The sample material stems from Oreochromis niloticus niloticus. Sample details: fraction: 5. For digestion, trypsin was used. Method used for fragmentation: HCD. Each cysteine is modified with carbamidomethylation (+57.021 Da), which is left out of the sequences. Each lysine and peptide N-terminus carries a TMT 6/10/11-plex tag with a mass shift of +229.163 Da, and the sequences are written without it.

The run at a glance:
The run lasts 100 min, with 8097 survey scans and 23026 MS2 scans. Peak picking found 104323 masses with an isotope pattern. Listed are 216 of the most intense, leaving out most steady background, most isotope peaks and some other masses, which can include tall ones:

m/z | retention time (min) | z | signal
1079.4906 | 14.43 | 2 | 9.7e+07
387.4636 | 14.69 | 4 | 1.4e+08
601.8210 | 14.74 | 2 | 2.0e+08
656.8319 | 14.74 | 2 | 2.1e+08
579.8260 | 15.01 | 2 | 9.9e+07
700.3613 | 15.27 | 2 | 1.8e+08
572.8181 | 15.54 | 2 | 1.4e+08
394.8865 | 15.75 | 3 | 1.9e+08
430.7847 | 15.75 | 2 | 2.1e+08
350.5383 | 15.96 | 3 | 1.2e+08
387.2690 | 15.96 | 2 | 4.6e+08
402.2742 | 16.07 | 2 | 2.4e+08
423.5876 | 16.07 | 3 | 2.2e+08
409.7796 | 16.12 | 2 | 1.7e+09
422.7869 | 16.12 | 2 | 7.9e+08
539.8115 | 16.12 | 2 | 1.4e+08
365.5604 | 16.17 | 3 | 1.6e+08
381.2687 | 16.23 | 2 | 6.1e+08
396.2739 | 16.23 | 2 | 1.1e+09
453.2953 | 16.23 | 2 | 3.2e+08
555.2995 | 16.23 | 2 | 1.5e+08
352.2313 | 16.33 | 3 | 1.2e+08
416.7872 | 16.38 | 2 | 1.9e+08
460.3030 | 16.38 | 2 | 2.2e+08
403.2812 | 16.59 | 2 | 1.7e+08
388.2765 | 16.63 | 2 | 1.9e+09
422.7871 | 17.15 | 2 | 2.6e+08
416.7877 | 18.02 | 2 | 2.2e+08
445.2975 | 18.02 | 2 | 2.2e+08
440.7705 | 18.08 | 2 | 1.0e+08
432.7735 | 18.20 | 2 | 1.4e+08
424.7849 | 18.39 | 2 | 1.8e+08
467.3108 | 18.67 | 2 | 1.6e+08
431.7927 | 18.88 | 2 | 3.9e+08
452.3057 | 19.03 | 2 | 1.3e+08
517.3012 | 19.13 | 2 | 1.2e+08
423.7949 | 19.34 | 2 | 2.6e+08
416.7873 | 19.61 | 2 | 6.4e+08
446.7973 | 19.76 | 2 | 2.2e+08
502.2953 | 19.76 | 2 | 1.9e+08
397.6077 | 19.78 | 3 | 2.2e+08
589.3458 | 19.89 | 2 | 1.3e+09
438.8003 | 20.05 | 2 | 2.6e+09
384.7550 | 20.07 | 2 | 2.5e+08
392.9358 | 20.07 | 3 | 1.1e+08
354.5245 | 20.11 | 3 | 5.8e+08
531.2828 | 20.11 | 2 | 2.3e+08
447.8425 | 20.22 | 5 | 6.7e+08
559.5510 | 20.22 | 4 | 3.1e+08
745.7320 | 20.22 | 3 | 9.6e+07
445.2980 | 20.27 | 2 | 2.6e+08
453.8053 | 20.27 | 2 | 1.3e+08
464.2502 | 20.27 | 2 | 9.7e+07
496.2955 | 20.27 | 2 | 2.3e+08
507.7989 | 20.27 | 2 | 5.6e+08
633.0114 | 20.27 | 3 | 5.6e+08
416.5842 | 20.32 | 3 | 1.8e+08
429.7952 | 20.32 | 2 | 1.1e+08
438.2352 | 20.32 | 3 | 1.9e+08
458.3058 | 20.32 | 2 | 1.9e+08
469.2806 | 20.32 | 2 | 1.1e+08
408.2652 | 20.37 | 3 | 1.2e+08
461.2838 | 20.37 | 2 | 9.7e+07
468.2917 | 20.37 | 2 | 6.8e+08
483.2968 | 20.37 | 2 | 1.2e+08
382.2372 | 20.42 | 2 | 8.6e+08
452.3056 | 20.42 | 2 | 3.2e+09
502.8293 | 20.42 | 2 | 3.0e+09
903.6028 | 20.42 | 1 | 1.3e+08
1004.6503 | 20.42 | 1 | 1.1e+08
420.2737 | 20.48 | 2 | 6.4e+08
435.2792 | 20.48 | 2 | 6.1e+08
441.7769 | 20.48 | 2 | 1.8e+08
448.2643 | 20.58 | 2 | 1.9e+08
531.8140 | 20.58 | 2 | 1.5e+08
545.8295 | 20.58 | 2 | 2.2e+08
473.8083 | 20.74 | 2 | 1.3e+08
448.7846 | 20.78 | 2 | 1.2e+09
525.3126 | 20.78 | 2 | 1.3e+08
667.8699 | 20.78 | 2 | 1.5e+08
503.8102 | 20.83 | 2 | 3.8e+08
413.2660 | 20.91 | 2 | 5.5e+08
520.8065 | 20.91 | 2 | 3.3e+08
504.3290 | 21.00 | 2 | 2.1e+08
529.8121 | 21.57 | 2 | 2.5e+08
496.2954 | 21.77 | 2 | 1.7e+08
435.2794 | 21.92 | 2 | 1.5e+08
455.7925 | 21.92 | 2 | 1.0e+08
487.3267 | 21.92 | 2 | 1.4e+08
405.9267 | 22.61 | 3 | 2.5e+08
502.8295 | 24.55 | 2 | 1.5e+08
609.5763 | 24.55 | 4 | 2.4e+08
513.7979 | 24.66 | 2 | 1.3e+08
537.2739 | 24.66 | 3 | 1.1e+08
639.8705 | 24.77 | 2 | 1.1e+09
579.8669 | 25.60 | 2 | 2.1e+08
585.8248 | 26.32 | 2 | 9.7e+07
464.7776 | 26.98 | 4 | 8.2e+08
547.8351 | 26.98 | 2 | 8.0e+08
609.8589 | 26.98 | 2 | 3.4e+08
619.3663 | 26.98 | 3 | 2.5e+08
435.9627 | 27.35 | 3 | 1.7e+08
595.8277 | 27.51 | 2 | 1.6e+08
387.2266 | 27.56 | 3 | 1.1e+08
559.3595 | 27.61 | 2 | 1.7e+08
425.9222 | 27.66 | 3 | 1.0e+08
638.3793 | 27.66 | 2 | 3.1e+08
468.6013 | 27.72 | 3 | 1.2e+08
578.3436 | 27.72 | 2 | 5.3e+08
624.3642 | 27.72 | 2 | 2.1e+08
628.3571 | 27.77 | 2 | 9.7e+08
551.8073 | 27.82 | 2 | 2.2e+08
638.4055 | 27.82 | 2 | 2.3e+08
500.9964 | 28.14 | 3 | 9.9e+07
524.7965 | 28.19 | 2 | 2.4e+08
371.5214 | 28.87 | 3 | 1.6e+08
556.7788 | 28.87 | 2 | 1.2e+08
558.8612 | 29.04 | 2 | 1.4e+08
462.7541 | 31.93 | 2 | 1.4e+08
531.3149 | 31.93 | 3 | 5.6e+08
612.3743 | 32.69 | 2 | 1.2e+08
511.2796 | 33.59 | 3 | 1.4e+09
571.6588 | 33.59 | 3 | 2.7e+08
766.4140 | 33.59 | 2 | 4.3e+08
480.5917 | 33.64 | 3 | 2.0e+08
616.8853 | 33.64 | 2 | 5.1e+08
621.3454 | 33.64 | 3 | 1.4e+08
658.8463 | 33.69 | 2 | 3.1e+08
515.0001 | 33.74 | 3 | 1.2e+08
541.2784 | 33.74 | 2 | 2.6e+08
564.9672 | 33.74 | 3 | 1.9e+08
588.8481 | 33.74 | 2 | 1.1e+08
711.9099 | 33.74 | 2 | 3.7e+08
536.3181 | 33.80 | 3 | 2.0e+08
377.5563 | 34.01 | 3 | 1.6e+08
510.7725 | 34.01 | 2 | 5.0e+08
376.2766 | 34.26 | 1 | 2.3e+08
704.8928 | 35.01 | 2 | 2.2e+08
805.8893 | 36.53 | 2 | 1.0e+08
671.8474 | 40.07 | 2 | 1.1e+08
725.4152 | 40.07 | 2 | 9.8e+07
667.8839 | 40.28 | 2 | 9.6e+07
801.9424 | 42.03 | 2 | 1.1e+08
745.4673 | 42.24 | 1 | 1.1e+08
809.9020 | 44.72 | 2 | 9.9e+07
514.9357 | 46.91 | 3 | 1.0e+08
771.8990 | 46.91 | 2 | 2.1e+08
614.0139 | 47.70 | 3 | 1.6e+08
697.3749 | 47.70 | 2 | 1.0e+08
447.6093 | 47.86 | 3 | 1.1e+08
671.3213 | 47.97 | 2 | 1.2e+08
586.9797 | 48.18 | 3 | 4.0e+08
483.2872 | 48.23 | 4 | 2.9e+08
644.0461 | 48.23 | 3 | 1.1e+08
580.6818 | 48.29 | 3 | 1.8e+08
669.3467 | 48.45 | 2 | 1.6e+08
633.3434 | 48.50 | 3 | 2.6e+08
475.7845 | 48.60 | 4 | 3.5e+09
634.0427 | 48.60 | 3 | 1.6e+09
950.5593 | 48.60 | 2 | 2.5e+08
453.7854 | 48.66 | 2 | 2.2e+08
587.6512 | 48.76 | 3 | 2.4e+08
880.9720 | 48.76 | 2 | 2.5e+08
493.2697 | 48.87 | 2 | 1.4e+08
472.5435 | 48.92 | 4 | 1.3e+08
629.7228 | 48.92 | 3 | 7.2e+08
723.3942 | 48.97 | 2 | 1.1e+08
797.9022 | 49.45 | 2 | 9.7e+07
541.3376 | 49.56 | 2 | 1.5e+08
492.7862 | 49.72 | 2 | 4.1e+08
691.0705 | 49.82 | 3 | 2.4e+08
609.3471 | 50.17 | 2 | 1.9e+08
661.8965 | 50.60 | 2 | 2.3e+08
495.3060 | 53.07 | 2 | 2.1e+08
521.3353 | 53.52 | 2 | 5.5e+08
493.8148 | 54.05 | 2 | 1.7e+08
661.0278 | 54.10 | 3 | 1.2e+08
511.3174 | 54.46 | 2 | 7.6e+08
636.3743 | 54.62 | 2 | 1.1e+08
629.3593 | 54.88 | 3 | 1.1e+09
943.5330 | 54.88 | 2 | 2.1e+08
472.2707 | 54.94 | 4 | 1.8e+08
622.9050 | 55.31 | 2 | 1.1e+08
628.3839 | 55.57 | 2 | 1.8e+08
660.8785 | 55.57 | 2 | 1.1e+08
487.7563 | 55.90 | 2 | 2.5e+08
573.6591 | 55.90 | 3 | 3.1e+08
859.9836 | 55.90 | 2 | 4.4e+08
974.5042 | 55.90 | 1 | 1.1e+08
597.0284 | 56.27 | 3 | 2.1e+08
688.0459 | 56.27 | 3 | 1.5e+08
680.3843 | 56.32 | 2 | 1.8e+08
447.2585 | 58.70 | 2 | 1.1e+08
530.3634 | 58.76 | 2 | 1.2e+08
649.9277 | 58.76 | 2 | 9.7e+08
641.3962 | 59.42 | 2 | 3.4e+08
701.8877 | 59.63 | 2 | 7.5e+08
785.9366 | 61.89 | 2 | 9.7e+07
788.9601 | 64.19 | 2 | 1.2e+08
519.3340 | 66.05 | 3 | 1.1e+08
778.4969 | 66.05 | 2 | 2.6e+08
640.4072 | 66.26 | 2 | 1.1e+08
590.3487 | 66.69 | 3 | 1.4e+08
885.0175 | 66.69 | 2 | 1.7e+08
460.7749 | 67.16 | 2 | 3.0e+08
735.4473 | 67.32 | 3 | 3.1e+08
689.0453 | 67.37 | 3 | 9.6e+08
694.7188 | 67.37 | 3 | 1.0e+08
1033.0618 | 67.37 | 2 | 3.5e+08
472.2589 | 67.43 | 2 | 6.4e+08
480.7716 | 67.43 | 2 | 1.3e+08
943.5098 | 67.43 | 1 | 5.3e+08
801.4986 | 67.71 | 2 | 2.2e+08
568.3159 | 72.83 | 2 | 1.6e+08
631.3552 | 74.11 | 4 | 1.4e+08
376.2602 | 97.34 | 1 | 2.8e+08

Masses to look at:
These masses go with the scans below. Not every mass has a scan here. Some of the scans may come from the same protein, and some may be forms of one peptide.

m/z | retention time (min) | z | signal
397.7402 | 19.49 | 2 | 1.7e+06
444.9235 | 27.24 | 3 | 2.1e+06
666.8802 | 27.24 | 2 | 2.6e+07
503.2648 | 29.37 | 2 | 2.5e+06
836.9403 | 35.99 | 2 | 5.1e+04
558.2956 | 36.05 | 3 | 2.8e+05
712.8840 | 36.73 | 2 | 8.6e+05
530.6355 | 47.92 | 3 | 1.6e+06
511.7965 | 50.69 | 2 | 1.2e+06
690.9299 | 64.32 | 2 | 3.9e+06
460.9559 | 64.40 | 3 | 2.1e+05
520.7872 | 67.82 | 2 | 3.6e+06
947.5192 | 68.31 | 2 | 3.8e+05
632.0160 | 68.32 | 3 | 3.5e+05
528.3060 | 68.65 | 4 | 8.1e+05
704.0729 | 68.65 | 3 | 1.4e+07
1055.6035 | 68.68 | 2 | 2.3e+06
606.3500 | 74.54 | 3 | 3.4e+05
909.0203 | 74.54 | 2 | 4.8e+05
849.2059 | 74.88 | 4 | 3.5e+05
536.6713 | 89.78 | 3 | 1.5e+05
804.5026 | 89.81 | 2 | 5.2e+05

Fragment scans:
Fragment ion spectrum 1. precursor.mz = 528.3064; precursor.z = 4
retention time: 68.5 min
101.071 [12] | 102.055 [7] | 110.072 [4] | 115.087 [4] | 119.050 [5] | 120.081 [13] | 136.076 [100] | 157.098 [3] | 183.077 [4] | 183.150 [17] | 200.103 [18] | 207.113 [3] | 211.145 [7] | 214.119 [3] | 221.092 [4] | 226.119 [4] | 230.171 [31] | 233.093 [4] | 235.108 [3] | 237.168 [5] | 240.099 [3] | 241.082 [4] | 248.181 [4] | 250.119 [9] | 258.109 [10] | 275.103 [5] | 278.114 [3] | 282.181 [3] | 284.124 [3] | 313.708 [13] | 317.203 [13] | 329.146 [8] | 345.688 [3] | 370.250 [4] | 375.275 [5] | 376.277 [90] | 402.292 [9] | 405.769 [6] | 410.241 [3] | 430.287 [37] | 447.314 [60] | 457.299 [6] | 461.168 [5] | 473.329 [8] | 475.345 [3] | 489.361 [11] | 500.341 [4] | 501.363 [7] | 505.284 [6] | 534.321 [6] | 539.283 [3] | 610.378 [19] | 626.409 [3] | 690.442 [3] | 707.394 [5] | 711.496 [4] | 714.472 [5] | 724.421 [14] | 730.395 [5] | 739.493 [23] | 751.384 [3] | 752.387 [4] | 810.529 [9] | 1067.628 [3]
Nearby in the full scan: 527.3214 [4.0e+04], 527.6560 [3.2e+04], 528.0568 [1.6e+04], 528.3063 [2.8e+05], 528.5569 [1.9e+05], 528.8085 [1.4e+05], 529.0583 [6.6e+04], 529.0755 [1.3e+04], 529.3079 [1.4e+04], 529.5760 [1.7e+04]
Candidates:
1. SIVPIAQEYGVNYAK (secure)
From: Uncharacterized protein (LOC100534459, I3JKA2)
Ion assignments:
101.071,imm(Q)
102.055,imm(E)
136.076,imm(Y)
157.098,int(GV)
183.150,int(PI-CO)
200.103,int(AQ)
207.113,int(YA-CO)
211.145,int(PI)
214.119,int(VN)
221.092,int(YG)
230.171,cleaved tag
235.108,int(YA)
240.099,int(QE-H2O)
250.119,int(NY-CO)
258.109,int(QE)
278.114,int(NY)
282.181,int(PIA)
317.203,b_1
329.146,int(AQE)
376.277,y_1
402.292,a_2
410.241,int(PIAQ)
430.287,b_2
447.314,y_2
501.363,a_3
539.283,int(PIAQE)
610.378,y_3
626.409,b_4
707.394,y_4-NH3
711.496,a_5
724.421,y_4
739.493,b_5
810.529,b_6
1067.628,b_8

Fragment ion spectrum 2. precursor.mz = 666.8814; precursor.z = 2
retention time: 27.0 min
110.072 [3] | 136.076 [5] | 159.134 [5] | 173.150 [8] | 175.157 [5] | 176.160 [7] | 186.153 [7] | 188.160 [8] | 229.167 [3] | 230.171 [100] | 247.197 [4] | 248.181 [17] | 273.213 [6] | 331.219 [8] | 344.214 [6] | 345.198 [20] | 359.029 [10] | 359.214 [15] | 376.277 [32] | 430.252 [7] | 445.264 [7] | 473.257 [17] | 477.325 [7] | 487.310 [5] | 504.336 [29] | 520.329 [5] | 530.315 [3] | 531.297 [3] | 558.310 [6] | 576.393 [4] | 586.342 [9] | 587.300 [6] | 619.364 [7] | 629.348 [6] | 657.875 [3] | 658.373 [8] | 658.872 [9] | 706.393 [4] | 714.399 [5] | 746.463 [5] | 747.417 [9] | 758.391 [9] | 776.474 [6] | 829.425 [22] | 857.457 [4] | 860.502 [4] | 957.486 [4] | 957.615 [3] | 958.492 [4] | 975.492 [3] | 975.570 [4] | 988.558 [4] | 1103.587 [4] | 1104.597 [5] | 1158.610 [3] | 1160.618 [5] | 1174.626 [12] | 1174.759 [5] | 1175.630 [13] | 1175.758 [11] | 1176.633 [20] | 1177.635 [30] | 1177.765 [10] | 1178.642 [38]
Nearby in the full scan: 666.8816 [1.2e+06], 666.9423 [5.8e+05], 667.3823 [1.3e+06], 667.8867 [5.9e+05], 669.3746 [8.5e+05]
Candidates:
1. DQIQDQK (secure)
From: Uncharacterized protein (LOC100534459, I3JKA2)
Ion assignments:
230.171,cleaved tag
345.198,b_1
376.277,y_1
445.264,a_2
473.257,b_2
487.310,y_2-NH3
504.336,y_2
586.342,b_3
619.364,y_3
657.875,prec-H2O^2
658.373,prec-NH3^2
658.872,prec-NH3^2 13C
714.399,b_4
747.417,y_4
829.425,b_5
860.502,y_5
957.486,b_6
958.492,b_6 13C
988.558,y_6

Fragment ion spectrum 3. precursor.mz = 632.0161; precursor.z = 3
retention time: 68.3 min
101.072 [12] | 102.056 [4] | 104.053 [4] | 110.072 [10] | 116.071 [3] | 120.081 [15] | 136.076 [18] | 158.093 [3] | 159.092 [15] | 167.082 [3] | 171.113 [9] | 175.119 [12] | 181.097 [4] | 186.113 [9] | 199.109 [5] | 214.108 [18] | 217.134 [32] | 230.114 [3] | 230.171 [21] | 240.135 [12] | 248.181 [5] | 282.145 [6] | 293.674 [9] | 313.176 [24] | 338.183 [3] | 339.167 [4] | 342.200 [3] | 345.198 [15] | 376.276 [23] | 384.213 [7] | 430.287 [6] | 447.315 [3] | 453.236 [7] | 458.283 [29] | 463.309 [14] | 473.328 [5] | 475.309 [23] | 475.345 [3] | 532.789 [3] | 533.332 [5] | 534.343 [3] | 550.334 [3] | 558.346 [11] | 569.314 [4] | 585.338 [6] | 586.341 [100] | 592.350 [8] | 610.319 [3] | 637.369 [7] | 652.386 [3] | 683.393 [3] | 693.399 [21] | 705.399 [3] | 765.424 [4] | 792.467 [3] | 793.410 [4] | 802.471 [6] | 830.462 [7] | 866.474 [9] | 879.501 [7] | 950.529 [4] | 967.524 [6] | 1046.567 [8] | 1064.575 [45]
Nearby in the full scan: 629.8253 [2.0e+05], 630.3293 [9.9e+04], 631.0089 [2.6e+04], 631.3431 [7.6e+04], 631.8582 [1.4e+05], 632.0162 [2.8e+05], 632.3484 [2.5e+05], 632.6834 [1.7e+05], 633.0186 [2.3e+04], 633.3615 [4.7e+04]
Candidates:
1. DLQPFPTTQSLVYR (secure)
From: Ribosome biogenesis protein BOP1 (BOP1, A0A669ERK1)
Ion assignments:
101.072,imm(Q)
120.081,imm(F)
136.076,imm(Y)
158.093,y_1-NH3
171.113,int(PT-CO)
175.119,y_1
181.097,int(PT-H2O)
199.109,int(PT)
230.114,int(TQ)
230.171,cleaved tag
338.183,y_2
345.198,b_1
430.287,a_2
458.283,b_2
532.789,y_9^2
550.334,y_4
558.346,a_3
569.314,b_3-NH3
586.341,b_3
637.369,y_5
683.393,b_4
765.424,y_6
802.471,a_5
830.462,b_5
866.474,y_7
967.524,y_8
1046.567,y_9-H2O
1064.575,y_9

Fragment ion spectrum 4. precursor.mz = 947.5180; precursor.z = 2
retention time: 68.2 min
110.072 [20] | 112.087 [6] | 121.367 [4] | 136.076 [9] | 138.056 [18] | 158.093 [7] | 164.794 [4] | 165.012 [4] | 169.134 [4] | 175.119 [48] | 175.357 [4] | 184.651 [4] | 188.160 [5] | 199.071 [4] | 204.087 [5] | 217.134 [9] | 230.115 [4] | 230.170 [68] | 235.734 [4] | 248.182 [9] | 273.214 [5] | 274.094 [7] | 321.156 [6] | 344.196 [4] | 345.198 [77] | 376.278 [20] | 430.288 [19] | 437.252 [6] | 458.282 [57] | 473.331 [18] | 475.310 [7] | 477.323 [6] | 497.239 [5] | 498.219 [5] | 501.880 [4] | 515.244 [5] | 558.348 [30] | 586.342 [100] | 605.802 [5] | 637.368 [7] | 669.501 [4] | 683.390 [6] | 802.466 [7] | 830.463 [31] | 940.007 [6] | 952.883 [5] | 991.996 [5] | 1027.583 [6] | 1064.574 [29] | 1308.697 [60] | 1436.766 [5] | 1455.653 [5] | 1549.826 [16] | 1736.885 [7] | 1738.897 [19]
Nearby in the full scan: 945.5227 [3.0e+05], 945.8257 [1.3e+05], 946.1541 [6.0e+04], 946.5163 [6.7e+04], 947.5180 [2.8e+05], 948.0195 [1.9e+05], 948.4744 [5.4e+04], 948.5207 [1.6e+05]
The same neutral mass as scan 3, at another charge and at about the same time. Recurring here: that scan's b_1, b_2, b_3, b_4, b_5, y_1, y_5 and y_9.
Candidates:
1. DLQPFPTTQSLVYR (secure)
From: Ribosome biogenesis protein BOP1 (BOP1, A0A669ERK1)
Ion assignments:
112.087,imm(R-NH3)
136.076,imm(Y)
158.093,y_1-NH3
175.119,y_1
230.115,int(TQ)
230.170,cleaved tag
321.156,y_2-NH3
345.198,b_1
430.288,a_2
437.252,y_3
458.282,b_2
515.244,int(PTTQS)
558.348,a_3
586.342,b_3
637.368,y_5
683.390,b_4
802.466,a_5
830.463,b_5
1064.574,y_9
1308.697,y_11
1436.766,y_12

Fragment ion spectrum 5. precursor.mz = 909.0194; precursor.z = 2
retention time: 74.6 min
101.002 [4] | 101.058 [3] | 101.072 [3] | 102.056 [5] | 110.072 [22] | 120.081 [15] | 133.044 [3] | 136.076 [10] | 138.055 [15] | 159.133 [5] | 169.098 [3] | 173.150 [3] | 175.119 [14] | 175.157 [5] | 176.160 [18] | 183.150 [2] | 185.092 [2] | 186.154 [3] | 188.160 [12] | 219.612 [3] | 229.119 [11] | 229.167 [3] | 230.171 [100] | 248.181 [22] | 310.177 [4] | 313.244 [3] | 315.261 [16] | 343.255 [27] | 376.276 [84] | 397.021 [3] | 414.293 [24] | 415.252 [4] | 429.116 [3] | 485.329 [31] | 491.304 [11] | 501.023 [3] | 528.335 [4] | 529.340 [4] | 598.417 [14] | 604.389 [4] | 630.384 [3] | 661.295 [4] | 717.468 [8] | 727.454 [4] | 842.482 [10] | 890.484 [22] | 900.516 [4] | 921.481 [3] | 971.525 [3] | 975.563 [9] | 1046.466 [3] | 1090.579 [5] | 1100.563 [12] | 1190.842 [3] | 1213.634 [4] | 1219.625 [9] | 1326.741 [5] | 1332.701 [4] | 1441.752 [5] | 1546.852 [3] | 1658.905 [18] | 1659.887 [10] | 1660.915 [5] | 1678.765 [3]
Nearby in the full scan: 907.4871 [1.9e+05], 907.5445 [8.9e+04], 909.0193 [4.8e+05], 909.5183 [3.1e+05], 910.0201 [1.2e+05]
Candidates:
1. LAAIEDEELLDK (secure)
From: Smoothelin b (A0A669D995)
Ion assignments:
102.056,imm(E)
229.119,int(LD)
230.171,cleaved tag
315.261,a_1
343.255,b_1
376.276,y_1
414.293,b_2
485.329,b_3
491.304,y_2
598.417,b_4
604.389,y_3
717.468,y_4
727.454,b_5
842.482,b_6
900.516,prec-NH3^2
971.525,b_7
975.563,y_6
1090.579,y_7
1100.563,b_8
1213.634,b_9
1219.625,y_8
1326.741,b_10
1332.701,y_9
1441.752,b_11

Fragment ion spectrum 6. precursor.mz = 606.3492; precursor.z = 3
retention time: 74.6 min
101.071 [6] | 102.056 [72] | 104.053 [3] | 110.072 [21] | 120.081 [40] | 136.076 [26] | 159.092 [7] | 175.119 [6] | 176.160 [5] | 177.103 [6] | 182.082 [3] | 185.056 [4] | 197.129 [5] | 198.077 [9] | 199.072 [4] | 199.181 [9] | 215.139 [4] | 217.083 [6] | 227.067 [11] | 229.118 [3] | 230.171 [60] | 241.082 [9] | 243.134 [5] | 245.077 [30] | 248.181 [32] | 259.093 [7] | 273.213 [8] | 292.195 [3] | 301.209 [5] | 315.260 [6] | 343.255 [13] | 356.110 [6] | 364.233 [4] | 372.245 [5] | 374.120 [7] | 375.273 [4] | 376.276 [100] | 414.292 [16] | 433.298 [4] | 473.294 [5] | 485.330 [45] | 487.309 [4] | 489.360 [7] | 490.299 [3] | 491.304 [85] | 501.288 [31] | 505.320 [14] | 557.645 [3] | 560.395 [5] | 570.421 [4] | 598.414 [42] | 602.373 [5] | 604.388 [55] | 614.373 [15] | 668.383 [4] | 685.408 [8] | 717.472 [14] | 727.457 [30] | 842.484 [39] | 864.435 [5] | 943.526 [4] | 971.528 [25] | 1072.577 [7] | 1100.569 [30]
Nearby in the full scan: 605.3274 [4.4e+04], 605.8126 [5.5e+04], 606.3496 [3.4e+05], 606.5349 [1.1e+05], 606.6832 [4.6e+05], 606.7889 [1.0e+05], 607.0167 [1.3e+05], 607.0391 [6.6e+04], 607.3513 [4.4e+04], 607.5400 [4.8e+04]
Same neutral mass as scan 5, in a different charge state and at about the same time. Shared peaks include scan 5's b_5, b_6, b_7, b_8, y_1, y_2, y_3 and y_4.
Candidates:
1. LAAIEDEELLDK (secure)
From: Smoothelin b (A0A669D995)
Ion assignments:
102.056,imm(E)
215.139,int(IE-CO)
217.083,int(ED-CO)
227.067,int(ED-H2O)
229.118,int(LD)
230.171,cleaved tag
241.082,int(EE-H2O)
243.134,int(IE)
245.077,int(ED)
259.093,int(EE)
315.260,a_1
343.255,b_1
356.110,int(EDE-H2O)
374.120,int(EDE)
376.276,y_1
414.292,b_2
473.294,y_2-H2O
485.330,b_3
491.304,y_2
570.421,a_4
598.414,b_4
604.388,y_3
717.472,y_4
727.457,b_5
842.484,b_6
943.526,a_7
971.528,b_7
1072.577,y_7-H2O
1100.569,b_8

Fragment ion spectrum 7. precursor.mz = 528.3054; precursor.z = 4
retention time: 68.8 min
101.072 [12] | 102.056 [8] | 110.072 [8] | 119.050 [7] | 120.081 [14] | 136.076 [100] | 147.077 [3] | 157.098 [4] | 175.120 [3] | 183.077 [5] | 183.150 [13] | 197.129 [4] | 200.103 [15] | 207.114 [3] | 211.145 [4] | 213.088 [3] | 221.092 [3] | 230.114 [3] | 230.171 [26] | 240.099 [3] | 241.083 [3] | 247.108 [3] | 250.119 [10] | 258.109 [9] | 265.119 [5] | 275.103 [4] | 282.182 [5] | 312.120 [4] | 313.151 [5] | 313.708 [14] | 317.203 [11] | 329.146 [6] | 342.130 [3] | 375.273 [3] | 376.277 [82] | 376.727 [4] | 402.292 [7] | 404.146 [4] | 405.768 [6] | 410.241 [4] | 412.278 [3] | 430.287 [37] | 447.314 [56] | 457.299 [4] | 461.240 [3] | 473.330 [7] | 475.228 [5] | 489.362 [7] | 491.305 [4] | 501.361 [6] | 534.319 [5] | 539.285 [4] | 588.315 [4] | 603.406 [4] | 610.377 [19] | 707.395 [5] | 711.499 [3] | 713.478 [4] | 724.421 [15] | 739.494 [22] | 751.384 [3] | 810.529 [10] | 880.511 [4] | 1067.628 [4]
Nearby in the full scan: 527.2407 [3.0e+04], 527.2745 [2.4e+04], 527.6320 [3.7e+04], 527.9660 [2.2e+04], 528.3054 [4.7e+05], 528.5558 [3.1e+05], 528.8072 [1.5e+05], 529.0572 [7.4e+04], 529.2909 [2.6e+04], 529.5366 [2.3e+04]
Same precursor as scan 1 and at about the same time. Shared peaks include that scan's b_2, b_5, b_6, b_8, y_1, y_2, y_3 and y_4.
Candidates:
1. SIVPIAQEYGVNYAK (secure)
From: Uncharacterized protein (LOC100534459, I3JKA2)
Ion assignments:
101.072,imm(Q)
102.056,imm(E)
136.076,imm(Y)
157.098,int(GV)
183.150,int(PI-CO)
197.129,int(VP)
200.103,int(AQ)
211.145,int(PI)
221.092,int(YG)
230.114,int(QE-CO)
230.171,cleaved tag
240.099,int(QE-H2O)
258.109,int(QE)
282.182,int(PIA)
317.203,b_1
329.146,int(AQE)
376.277,y_1
402.292,a_2
410.241,int(PIAQ)
412.278,b_2-H2O
430.287,b_2
447.314,y_2
501.361,a_3
539.285,int(PIAQE)
610.377,y_3
707.395,y_4-NH3
711.499,a_5
724.421,y_4
739.494,b_5
810.529,b_6
880.511,y_6
1067.628,b_8

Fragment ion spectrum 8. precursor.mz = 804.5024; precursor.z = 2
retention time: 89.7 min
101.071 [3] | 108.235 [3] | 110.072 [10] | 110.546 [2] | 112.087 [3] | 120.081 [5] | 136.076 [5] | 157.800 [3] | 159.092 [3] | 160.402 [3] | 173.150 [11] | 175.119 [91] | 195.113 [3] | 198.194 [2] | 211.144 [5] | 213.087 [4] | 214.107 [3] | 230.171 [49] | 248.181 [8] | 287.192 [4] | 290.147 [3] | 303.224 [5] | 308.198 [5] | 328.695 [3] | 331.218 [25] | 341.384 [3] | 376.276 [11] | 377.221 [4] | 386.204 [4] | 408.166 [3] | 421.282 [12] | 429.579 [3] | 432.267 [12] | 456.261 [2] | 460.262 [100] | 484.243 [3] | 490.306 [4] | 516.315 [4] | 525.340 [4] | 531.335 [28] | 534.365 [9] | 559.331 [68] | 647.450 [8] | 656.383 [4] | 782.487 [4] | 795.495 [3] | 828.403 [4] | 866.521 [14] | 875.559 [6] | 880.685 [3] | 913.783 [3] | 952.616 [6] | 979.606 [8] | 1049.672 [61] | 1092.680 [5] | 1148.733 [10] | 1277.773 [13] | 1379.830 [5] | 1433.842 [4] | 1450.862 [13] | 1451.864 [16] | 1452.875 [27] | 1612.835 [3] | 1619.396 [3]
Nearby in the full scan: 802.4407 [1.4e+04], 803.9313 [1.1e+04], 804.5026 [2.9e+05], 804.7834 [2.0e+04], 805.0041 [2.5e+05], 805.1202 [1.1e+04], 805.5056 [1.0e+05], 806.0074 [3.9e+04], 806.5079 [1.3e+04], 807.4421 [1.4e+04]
Candidates:
1. TEVPPLLLILDR (secure)
From: Vacuolar protein sorting-associated protein 45 (VPS45, I3JAK8)
Ion assignments:
112.087,imm(R-NH3)
175.119,y_1
195.113,int(PP)
211.144,int(PL)
230.171,cleaved tag
290.147,y_2
303.224,a_1
308.198,int(PPL)
331.218,b_1
386.204,y_3-NH3
421.282,int(PPLL)
432.267,a_2
460.262,b_2
516.315,y_4
525.340,y_9^2
531.335,a_3
534.365,int(PPLLL)
559.331,b_3
647.450,int(PPLLLI)
656.383,b_4
795.495,prec-H2O^2
866.521,b_6
952.616,y_8
979.606,b_7
1049.672,y_9
1092.680,b_8
1148.733,y_10

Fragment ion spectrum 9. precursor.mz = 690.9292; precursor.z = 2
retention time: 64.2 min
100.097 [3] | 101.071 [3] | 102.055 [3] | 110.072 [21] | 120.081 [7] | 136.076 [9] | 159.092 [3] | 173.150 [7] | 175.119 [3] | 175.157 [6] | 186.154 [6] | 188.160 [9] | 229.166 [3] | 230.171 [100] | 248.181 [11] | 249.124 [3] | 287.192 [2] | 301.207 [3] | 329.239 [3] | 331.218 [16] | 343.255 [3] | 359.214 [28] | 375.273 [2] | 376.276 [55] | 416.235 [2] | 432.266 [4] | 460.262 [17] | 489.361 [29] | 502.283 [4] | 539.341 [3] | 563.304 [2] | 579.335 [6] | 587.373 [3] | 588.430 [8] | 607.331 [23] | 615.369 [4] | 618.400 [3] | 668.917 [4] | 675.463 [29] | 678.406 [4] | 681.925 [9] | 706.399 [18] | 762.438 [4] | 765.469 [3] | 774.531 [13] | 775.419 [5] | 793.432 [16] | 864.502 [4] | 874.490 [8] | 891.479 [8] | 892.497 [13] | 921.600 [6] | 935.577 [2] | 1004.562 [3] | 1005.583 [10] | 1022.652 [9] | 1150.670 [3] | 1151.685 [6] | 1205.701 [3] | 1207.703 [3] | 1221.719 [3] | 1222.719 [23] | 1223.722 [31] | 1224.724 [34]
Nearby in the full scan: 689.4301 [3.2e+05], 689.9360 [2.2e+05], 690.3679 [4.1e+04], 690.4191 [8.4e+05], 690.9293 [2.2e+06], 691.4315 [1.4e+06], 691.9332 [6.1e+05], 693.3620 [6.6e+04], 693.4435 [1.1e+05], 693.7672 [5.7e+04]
Candidates:
1. ETFVSVLK (secure)
From: Phosphomannomutase (pmm2, I3JI11)
Ion assignments:
102.055,imm(E)
120.081,imm(F)
230.171,cleaved tag
249.124,int(TF)
331.218,a_1
359.214,b_1
376.276,y_1
432.266,a_2
460.262,b_2
489.361,y_2
579.335,a_3
588.430,y_3
607.331,b_3
675.463,y_4
678.406,a_4
681.925,prec-H2O^2
706.399,b_4
774.531,y_5
775.419,b_5-H2O
793.432,b_5
864.502,a_6
874.490,b_6-H2O
892.497,b_6
921.600,y_6
1005.583,b_7
1022.652,y_7

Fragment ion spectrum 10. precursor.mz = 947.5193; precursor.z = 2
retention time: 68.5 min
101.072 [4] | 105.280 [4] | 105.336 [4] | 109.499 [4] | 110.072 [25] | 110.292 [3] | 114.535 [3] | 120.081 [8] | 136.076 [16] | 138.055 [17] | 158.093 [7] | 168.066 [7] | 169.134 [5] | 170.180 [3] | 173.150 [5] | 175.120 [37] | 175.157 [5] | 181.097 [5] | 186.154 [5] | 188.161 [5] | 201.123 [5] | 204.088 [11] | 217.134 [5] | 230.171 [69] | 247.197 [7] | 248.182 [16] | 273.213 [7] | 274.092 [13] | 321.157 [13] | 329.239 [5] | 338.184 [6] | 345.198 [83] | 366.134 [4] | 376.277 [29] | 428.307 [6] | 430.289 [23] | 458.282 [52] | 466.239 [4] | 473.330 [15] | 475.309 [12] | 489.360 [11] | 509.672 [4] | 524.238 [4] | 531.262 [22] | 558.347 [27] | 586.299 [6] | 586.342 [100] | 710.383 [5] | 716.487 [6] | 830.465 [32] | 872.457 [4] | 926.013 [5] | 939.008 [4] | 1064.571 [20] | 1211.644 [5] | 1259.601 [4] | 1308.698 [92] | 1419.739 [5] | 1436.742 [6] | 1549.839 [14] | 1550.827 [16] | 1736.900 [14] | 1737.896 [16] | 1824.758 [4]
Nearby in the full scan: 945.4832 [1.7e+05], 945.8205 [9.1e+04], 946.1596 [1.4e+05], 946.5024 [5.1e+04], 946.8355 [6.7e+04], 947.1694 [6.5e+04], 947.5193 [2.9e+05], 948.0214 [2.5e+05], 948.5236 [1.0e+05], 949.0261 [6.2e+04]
The same neutral mass as scan 3, at another charge and at about the same time. Recurring here: that scan's b_1, b_2, b_3, b_5, y_1, y_2 and y_9.
Candidates:
1. DLQPFPTTQSLVYR (secure)
From: Ribosome biogenesis protein BOP1 (BOP1, A0A669ERK1)
Ion assignments:
101.072,imm(Q)
120.081,imm(F)
136.076,imm(Y)
158.093,y_1-NH3
175.120,y_1
201.123,int(SL)
230.171,cleaved tag
321.157,y_2-NH3
338.184,y_2
345.198,b_1
430.289,a_2
458.282,b_2
558.347,a_3
586.342,b_3
830.465,b_5
939.008,prec-NH3^2
1064.571,y_9
1211.644,y_10
1308.698,y_11
1419.739,y_12-NH3
1549.839,y_13

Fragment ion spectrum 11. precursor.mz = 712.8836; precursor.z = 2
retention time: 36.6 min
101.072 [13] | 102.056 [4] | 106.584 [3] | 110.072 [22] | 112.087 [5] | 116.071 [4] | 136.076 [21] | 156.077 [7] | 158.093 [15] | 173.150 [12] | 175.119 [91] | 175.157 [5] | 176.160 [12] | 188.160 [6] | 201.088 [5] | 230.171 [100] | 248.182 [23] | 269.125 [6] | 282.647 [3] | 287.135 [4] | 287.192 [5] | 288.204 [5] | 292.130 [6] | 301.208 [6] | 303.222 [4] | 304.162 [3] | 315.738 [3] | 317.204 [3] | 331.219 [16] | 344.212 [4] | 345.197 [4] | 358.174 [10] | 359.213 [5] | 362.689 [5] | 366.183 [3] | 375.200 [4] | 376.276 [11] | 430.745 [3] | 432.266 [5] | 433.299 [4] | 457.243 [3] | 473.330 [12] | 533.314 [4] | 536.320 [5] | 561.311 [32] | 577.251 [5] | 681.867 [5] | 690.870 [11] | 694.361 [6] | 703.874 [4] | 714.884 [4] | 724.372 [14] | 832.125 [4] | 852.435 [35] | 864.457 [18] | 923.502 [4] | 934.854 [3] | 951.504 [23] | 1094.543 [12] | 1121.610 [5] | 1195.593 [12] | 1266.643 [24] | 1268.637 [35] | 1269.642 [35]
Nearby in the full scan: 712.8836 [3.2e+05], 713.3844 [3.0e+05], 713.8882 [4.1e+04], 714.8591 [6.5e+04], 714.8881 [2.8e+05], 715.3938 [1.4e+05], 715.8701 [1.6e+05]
Candidates:
1. TTEYQVVAER (secure)
From: Arylsulfatase G (arsg, I3KV67)
Ion assignments:
101.072,imm(Q)
102.056,imm(E)
112.087,imm(R-NH3)
136.076,imm(Y)
158.093,y_1-NH3
175.119,y_1
201.088,int(AE)
230.171,cleaved tag
287.135,y_2-NH3
292.130,int(YQ)
303.222,a_1
304.162,y_2
331.219,b_1
358.174,y_3-NH3
375.200,y_3
432.266,b_2
457.243,y_4-NH3
533.314,a_3
561.311,b_3
703.874,prec-H2O^2
724.372,b_4
852.435,b_5
864.457,y_7
923.502,a_6
951.504,b_6
1094.543,y_9
1121.610,b_8

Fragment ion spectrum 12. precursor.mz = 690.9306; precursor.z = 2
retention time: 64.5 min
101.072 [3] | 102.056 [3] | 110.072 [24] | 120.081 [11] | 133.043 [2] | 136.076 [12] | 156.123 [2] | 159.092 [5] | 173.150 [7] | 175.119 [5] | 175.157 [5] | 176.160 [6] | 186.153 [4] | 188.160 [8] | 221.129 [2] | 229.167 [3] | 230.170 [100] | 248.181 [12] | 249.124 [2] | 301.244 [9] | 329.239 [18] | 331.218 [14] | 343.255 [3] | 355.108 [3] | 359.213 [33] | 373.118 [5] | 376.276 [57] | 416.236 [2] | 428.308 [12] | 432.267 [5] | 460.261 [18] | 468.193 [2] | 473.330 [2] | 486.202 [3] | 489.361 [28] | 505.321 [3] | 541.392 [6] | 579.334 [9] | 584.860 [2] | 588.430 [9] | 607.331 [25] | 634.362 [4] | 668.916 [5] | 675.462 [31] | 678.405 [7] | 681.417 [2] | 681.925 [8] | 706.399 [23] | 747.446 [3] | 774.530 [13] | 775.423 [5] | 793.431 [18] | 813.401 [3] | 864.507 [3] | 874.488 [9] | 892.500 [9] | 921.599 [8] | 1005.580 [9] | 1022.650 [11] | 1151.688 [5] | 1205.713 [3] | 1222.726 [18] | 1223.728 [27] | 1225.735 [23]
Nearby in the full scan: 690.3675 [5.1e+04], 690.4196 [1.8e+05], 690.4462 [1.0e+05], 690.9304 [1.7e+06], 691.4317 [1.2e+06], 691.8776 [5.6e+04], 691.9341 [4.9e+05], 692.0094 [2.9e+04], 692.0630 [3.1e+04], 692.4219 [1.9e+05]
The same precursor as scan 9 and at about the same time. The peaks in common include scan 9's b_7, y_1, y_2, y_3, y_4, y_5, y_6 and y_7.
Candidates:
1. ETFVSVLK (secure)
From: Phosphomannomutase (pmm2, I3JI11)
Ion assignments:
102.056,imm(E)
120.081,imm(F)
221.129,int(TF-CO)
230.170,cleaved tag
249.124,int(TF)
331.218,a_1
359.213,b_1
376.276,y_1
432.267,a_2
460.261,b_2
489.361,y_2
579.334,a_3
588.430,y_3
607.331,b_3
675.462,y_4
678.405,a_4
681.925,prec-H2O^2
706.399,b_4
774.530,y_5
775.423,b_5-H2O
793.431,b_5
864.507,a_6
874.488,b_6-H2O
892.500,b_6
921.599,y_6
1005.580,b_7
1022.650,y_7

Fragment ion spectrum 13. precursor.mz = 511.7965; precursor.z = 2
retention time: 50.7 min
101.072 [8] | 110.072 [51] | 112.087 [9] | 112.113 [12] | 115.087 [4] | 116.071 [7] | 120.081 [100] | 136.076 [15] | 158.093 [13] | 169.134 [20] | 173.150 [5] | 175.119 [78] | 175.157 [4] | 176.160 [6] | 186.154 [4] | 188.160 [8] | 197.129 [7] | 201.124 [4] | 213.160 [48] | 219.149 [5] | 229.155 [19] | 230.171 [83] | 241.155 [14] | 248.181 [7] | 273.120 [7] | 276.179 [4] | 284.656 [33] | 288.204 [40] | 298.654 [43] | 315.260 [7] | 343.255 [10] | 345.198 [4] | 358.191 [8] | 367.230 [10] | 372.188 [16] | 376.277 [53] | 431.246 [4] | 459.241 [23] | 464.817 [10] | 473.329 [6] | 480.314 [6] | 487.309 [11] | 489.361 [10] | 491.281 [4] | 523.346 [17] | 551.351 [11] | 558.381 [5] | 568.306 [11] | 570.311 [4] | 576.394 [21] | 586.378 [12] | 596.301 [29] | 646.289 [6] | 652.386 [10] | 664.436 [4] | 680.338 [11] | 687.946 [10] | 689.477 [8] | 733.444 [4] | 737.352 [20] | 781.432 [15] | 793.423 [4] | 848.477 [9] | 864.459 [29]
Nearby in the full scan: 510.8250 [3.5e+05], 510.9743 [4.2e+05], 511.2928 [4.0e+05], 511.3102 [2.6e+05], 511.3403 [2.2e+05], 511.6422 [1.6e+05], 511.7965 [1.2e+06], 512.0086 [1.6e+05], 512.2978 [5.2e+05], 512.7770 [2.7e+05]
Candidates:
1. IGSVFDR (uncertain)
From: Smoothelin b (A0A669D995), if the peptide is right
Ion assignments:
112.087,imm(R-NH3)
120.081,imm(F)
158.093,y_1-NH3
175.119,y_1
230.171,cleaved tag
273.120,y_2-NH3
315.260,a_1
343.255,b_1
487.309,b_3
558.381,a_4
586.378,b_4
680.338,y_6
733.444,b_5
848.477,b_6

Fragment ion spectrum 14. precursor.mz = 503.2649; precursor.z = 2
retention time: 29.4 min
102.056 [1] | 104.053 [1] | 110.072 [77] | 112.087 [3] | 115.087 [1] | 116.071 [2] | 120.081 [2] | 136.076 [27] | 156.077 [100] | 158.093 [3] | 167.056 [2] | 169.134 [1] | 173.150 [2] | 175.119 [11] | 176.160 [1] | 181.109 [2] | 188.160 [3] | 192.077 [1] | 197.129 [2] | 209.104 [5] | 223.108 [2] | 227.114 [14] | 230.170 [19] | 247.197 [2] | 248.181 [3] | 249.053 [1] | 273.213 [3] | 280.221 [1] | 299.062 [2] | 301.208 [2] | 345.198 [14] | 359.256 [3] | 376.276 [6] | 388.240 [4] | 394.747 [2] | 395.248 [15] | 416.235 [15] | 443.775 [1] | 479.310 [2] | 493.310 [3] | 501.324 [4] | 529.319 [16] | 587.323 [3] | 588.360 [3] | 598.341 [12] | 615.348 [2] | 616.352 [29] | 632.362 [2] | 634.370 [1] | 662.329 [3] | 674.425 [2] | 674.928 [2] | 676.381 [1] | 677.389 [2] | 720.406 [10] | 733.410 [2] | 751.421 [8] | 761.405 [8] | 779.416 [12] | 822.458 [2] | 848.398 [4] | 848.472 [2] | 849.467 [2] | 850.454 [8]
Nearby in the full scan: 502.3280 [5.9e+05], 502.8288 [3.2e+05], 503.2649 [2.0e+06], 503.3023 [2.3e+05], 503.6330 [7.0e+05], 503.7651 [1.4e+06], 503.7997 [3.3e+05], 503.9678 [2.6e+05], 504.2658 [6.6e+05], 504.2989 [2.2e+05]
Candidates:
1. DAISYAH (secure)
From: Uncharacterized protein (LOC100534459, I3JKA2)
Ion assignments:
110.072,imm(H)
136.076,imm(Y)
156.077,y_1
209.104,y_2-H2O
227.114,y_2
230.170,cleaved tag
345.198,b_1
388.240,a_2
416.235,b_2
501.324,a_3
529.319,b_3
588.360,a_4
598.341,b_4-H2O
616.352,b_4
751.421,a_5
761.405,b_5-H2O
779.416,b_5
822.458,a_6
850.454,b_6

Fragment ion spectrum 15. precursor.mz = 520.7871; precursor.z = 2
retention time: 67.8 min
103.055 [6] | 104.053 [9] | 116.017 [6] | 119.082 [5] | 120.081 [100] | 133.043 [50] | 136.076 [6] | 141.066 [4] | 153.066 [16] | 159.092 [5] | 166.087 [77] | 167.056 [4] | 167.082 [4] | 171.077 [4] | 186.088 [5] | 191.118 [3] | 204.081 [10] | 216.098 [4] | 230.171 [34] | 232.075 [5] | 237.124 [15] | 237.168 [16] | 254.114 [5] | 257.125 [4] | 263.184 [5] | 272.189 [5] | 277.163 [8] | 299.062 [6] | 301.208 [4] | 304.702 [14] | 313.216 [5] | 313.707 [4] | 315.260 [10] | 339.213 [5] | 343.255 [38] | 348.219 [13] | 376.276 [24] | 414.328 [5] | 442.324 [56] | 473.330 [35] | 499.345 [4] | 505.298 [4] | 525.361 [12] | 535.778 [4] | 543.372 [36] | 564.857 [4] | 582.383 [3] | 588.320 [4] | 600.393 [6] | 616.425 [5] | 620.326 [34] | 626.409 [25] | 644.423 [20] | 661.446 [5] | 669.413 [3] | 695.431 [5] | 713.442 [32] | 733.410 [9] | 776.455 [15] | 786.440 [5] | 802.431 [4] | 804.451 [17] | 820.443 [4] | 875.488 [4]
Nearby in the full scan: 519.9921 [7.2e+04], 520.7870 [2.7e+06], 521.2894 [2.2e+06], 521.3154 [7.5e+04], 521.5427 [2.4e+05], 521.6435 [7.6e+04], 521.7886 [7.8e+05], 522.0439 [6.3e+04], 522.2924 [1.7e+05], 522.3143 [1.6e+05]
Candidates:
1. LVTTCAF (secure)
From: Zgc:162944 (zgc:162944, A0A669F5Y5)
Ion assignments:
120.081,imm(F)
133.043,imm(C(cam))
166.087,y_1
204.081,int(CA-CO)
230.171,cleaved tag
232.075,int(CA)
237.124,y_2
315.260,a_1
343.255,b_1
414.328,a_2
442.324,b_2
525.361,b_3-H2O
543.372,b_3
616.425,a_4
626.409,b_4-H2O
644.423,b_4
776.455,a_5
786.440,b_5-H2O
804.451,b_5
875.488,b_6

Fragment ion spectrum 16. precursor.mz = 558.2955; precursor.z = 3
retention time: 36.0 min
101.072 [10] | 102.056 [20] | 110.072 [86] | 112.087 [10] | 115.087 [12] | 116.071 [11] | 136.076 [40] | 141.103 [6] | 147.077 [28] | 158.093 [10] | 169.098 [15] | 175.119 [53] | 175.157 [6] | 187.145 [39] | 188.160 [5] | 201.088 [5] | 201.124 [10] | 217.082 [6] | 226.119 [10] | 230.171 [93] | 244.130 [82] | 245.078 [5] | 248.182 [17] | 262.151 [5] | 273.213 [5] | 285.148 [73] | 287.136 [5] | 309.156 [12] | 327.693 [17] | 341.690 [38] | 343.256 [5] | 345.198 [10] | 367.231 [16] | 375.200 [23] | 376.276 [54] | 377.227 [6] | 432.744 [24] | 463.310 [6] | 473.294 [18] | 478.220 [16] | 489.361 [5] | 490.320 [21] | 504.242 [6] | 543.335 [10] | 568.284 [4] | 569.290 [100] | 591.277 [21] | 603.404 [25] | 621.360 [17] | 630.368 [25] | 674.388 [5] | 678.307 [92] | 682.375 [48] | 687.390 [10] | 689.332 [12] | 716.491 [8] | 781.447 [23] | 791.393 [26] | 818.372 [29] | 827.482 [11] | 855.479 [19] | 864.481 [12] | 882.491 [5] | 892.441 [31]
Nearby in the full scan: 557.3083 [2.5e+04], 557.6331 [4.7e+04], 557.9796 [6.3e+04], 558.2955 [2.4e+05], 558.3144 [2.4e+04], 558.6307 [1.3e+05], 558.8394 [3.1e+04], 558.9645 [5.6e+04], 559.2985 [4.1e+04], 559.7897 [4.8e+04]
Candidates:
1. HSDLVTISSEAER (secure)
From: Mannose receptor, C type 1b (LOC100710283, I3JRP8)
Ion assignments:
102.056,imm(E)
110.072,imm(H)
112.087,imm(R-NH3)
158.093,y_1-NH3
175.119,y_1
201.088,int(EA)
201.124,int(VT)
217.082,int(SE)
230.171,cleaved tag
285.148,b_3^2
287.136,y_2-NH3
341.690,b_4^2
367.231,b_1
375.200,y_3
432.744,b_6-H2O^2
504.242,y_4
569.290,b_3
591.277,y_5
678.307,y_6
682.375,b_4
781.447,b_5
791.393,y_7
864.481,b_6-H2O
882.491,b_6
892.441,y_8

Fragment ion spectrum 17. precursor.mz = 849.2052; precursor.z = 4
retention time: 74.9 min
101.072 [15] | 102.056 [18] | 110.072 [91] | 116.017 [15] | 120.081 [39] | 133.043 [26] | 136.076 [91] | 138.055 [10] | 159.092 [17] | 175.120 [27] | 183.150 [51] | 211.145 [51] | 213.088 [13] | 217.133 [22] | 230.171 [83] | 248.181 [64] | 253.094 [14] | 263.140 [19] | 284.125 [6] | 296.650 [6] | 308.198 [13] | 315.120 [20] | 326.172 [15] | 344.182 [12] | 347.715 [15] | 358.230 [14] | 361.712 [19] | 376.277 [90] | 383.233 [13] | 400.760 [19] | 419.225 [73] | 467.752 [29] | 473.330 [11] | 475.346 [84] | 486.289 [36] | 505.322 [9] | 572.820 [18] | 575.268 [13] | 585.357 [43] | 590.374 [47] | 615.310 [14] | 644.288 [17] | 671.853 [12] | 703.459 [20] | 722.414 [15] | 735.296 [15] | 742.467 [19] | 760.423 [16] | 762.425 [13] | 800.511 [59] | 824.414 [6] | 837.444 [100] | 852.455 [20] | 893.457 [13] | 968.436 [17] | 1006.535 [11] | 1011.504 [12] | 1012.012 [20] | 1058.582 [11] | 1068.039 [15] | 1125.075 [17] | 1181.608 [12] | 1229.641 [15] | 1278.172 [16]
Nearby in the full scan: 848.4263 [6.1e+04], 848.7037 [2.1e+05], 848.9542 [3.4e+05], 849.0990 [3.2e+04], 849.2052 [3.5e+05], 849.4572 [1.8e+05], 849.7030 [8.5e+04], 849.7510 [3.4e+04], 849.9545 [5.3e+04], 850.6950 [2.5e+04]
Candidates:
1. QQVHDPPLIFDLERDEAEETPLDVK as its M+2 isotope (secure)
From: Arylsulfatase G (arsg, I3KV67)
Ion assignments:
101.072,imm(Q)
102.056,imm(E)
110.072,imm(H)
120.081,imm(F)
183.150,int(PL-CO)
211.145,int(PL)
213.088,int(DP)
230.171,cleaved tag
253.094,int(HD)
308.198,int(PPL)
326.172,int(PLD)
358.230,b_1
361.712,b_4^2
376.277,y_1
400.760,y_5^2
419.225,b_5^2
467.752,b_6^2
475.346,y_2
486.289,b_2
572.820,b_8^2
585.357,b_3
590.374,y_3
671.853,y_10-NH3^2
703.459,y_4
722.414,b_4
800.511,y_5
837.444,b_5
852.455,y_20^3
1068.039,y_16^2
1181.608,b_18^2
1278.172,y_20^2

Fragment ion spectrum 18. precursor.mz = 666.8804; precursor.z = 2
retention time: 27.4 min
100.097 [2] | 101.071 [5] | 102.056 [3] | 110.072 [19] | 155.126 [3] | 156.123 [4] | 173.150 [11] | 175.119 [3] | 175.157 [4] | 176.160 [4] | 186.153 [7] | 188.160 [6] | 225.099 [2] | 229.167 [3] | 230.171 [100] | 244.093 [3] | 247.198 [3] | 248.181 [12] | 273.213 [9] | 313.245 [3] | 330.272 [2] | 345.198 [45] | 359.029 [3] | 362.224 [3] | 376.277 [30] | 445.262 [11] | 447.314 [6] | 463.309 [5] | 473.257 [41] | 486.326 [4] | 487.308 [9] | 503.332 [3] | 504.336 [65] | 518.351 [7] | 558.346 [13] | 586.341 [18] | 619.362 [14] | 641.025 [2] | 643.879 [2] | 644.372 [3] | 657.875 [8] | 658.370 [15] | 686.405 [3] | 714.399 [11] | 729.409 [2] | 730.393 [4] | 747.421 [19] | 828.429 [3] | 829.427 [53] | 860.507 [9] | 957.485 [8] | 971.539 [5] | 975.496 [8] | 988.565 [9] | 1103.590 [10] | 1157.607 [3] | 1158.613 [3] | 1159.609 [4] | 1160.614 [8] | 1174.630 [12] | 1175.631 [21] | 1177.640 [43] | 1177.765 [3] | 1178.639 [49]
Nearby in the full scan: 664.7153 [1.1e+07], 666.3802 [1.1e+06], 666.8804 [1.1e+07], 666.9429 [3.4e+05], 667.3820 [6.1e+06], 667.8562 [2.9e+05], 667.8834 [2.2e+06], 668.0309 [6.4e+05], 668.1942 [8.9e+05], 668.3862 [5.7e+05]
The same precursor as scan 2 and at about the same time. Shared peaks include that scan's b_5, b_6, y_1, y_2, y_3, y_4, y_5 and y_6.
Candidates:
1. DQIQDQK (secure)
From: Uncharacterized protein (LOC100534459, I3JKA2)
Ion assignments:
101.071,imm(Q)
230.171,cleaved tag
244.093,int(QD)
345.198,b_1
376.277,y_1
445.262,a_2
473.257,b_2
486.326,y_2-H2O
487.308,y_2-NH3
504.336,y_2
558.346,a_3
586.341,b_3
619.362,y_3
657.875,prec-H2O^2
658.370,prec-NH3^2
686.405,a_4
714.399,b_4
729.409,y_4-H2O
730.393,y_4-NH3
747.421,y_4
829.427,b_5
860.507,y_5
957.485,b_6
971.539,y_6-NH3
988.565,y_6

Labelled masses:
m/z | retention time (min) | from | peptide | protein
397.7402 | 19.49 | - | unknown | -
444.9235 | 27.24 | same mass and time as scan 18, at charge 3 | DQIQDQK | Uncharacterized protein (I3JKA2)
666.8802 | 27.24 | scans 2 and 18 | DQIQDQK | Uncharacterized protein (I3JKA2)
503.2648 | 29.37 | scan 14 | DAISYAH | Uncharacterized protein (I3JKA2)
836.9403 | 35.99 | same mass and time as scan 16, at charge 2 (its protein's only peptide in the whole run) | HSDLVTISSEAER | Mannose receptor, C type 1b (I3JRP8) (rests on one peptide)
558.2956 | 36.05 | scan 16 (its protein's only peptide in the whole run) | HSDLVTISSEAER | Mannose receptor, C type 1b (I3JRP8) (rests on one peptide)
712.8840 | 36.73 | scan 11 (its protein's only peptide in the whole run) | TTEYQVVAER | arsg (rests on one peptide)
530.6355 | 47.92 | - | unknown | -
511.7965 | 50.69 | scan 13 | IGSVFDR (only a guess) | Smoothelin b (A0A669D995), if the peptide is right
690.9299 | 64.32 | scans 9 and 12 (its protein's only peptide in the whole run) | ETFVSVLK | pmm2 (rests on one peptide)
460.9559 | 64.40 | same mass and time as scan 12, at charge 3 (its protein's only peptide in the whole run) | ETFVSVLK | pmm2 (rests on one peptide)
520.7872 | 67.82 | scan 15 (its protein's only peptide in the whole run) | LVTTCAF | Zgc:162944 (A0A669F5Y5) (rests on one peptide)
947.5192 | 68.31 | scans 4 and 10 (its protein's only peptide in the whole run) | DLQPFPTTQSLVYR | BOP1 (rests on one peptide)
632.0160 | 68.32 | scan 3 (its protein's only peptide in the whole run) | DLQPFPTTQSLVYR | BOP1 (rests on one peptide)
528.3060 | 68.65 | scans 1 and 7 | SIVPIAQEYGVNYAK | Uncharacterized protein (I3JKA2)
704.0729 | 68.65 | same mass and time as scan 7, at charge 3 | SIVPIAQEYGVNYAK | Uncharacterized protein (I3JKA2)
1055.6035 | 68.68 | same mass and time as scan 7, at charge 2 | SIVPIAQEYGVNYAK | Uncharacterized protein (I3JKA2)
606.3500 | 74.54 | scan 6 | LAAIEDEELLDK | Smoothelin b (A0A669D995)
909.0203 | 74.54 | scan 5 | LAAIEDEELLDK | Smoothelin b (A0A669D995)
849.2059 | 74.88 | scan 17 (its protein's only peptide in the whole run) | QQVHDPPLIFDLERDEAEETPLDVK as its M+2 isotope | arsg (rests on one peptide)
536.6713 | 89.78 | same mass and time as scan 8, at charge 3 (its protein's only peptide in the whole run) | TEVPPLLLILDR | VPS45 (rests on one peptide)
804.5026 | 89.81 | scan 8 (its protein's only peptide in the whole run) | TEVPPLLLILDR | VPS45 (rests on one peptide)

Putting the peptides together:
- Scans 1, 2, 7, 14 and 18: 3 peptides of Uncharacterized protein (LOC100534459, I3JKA2). These scans cover residues 1426-1440, 1558-1564 and 1672-1678 of its 1781 residues.
- Scans 11 and 17: 2 peptides of Arylsulfatase G (arsg, I3KV67). These scans cover residues 459-493 of its 539 residues.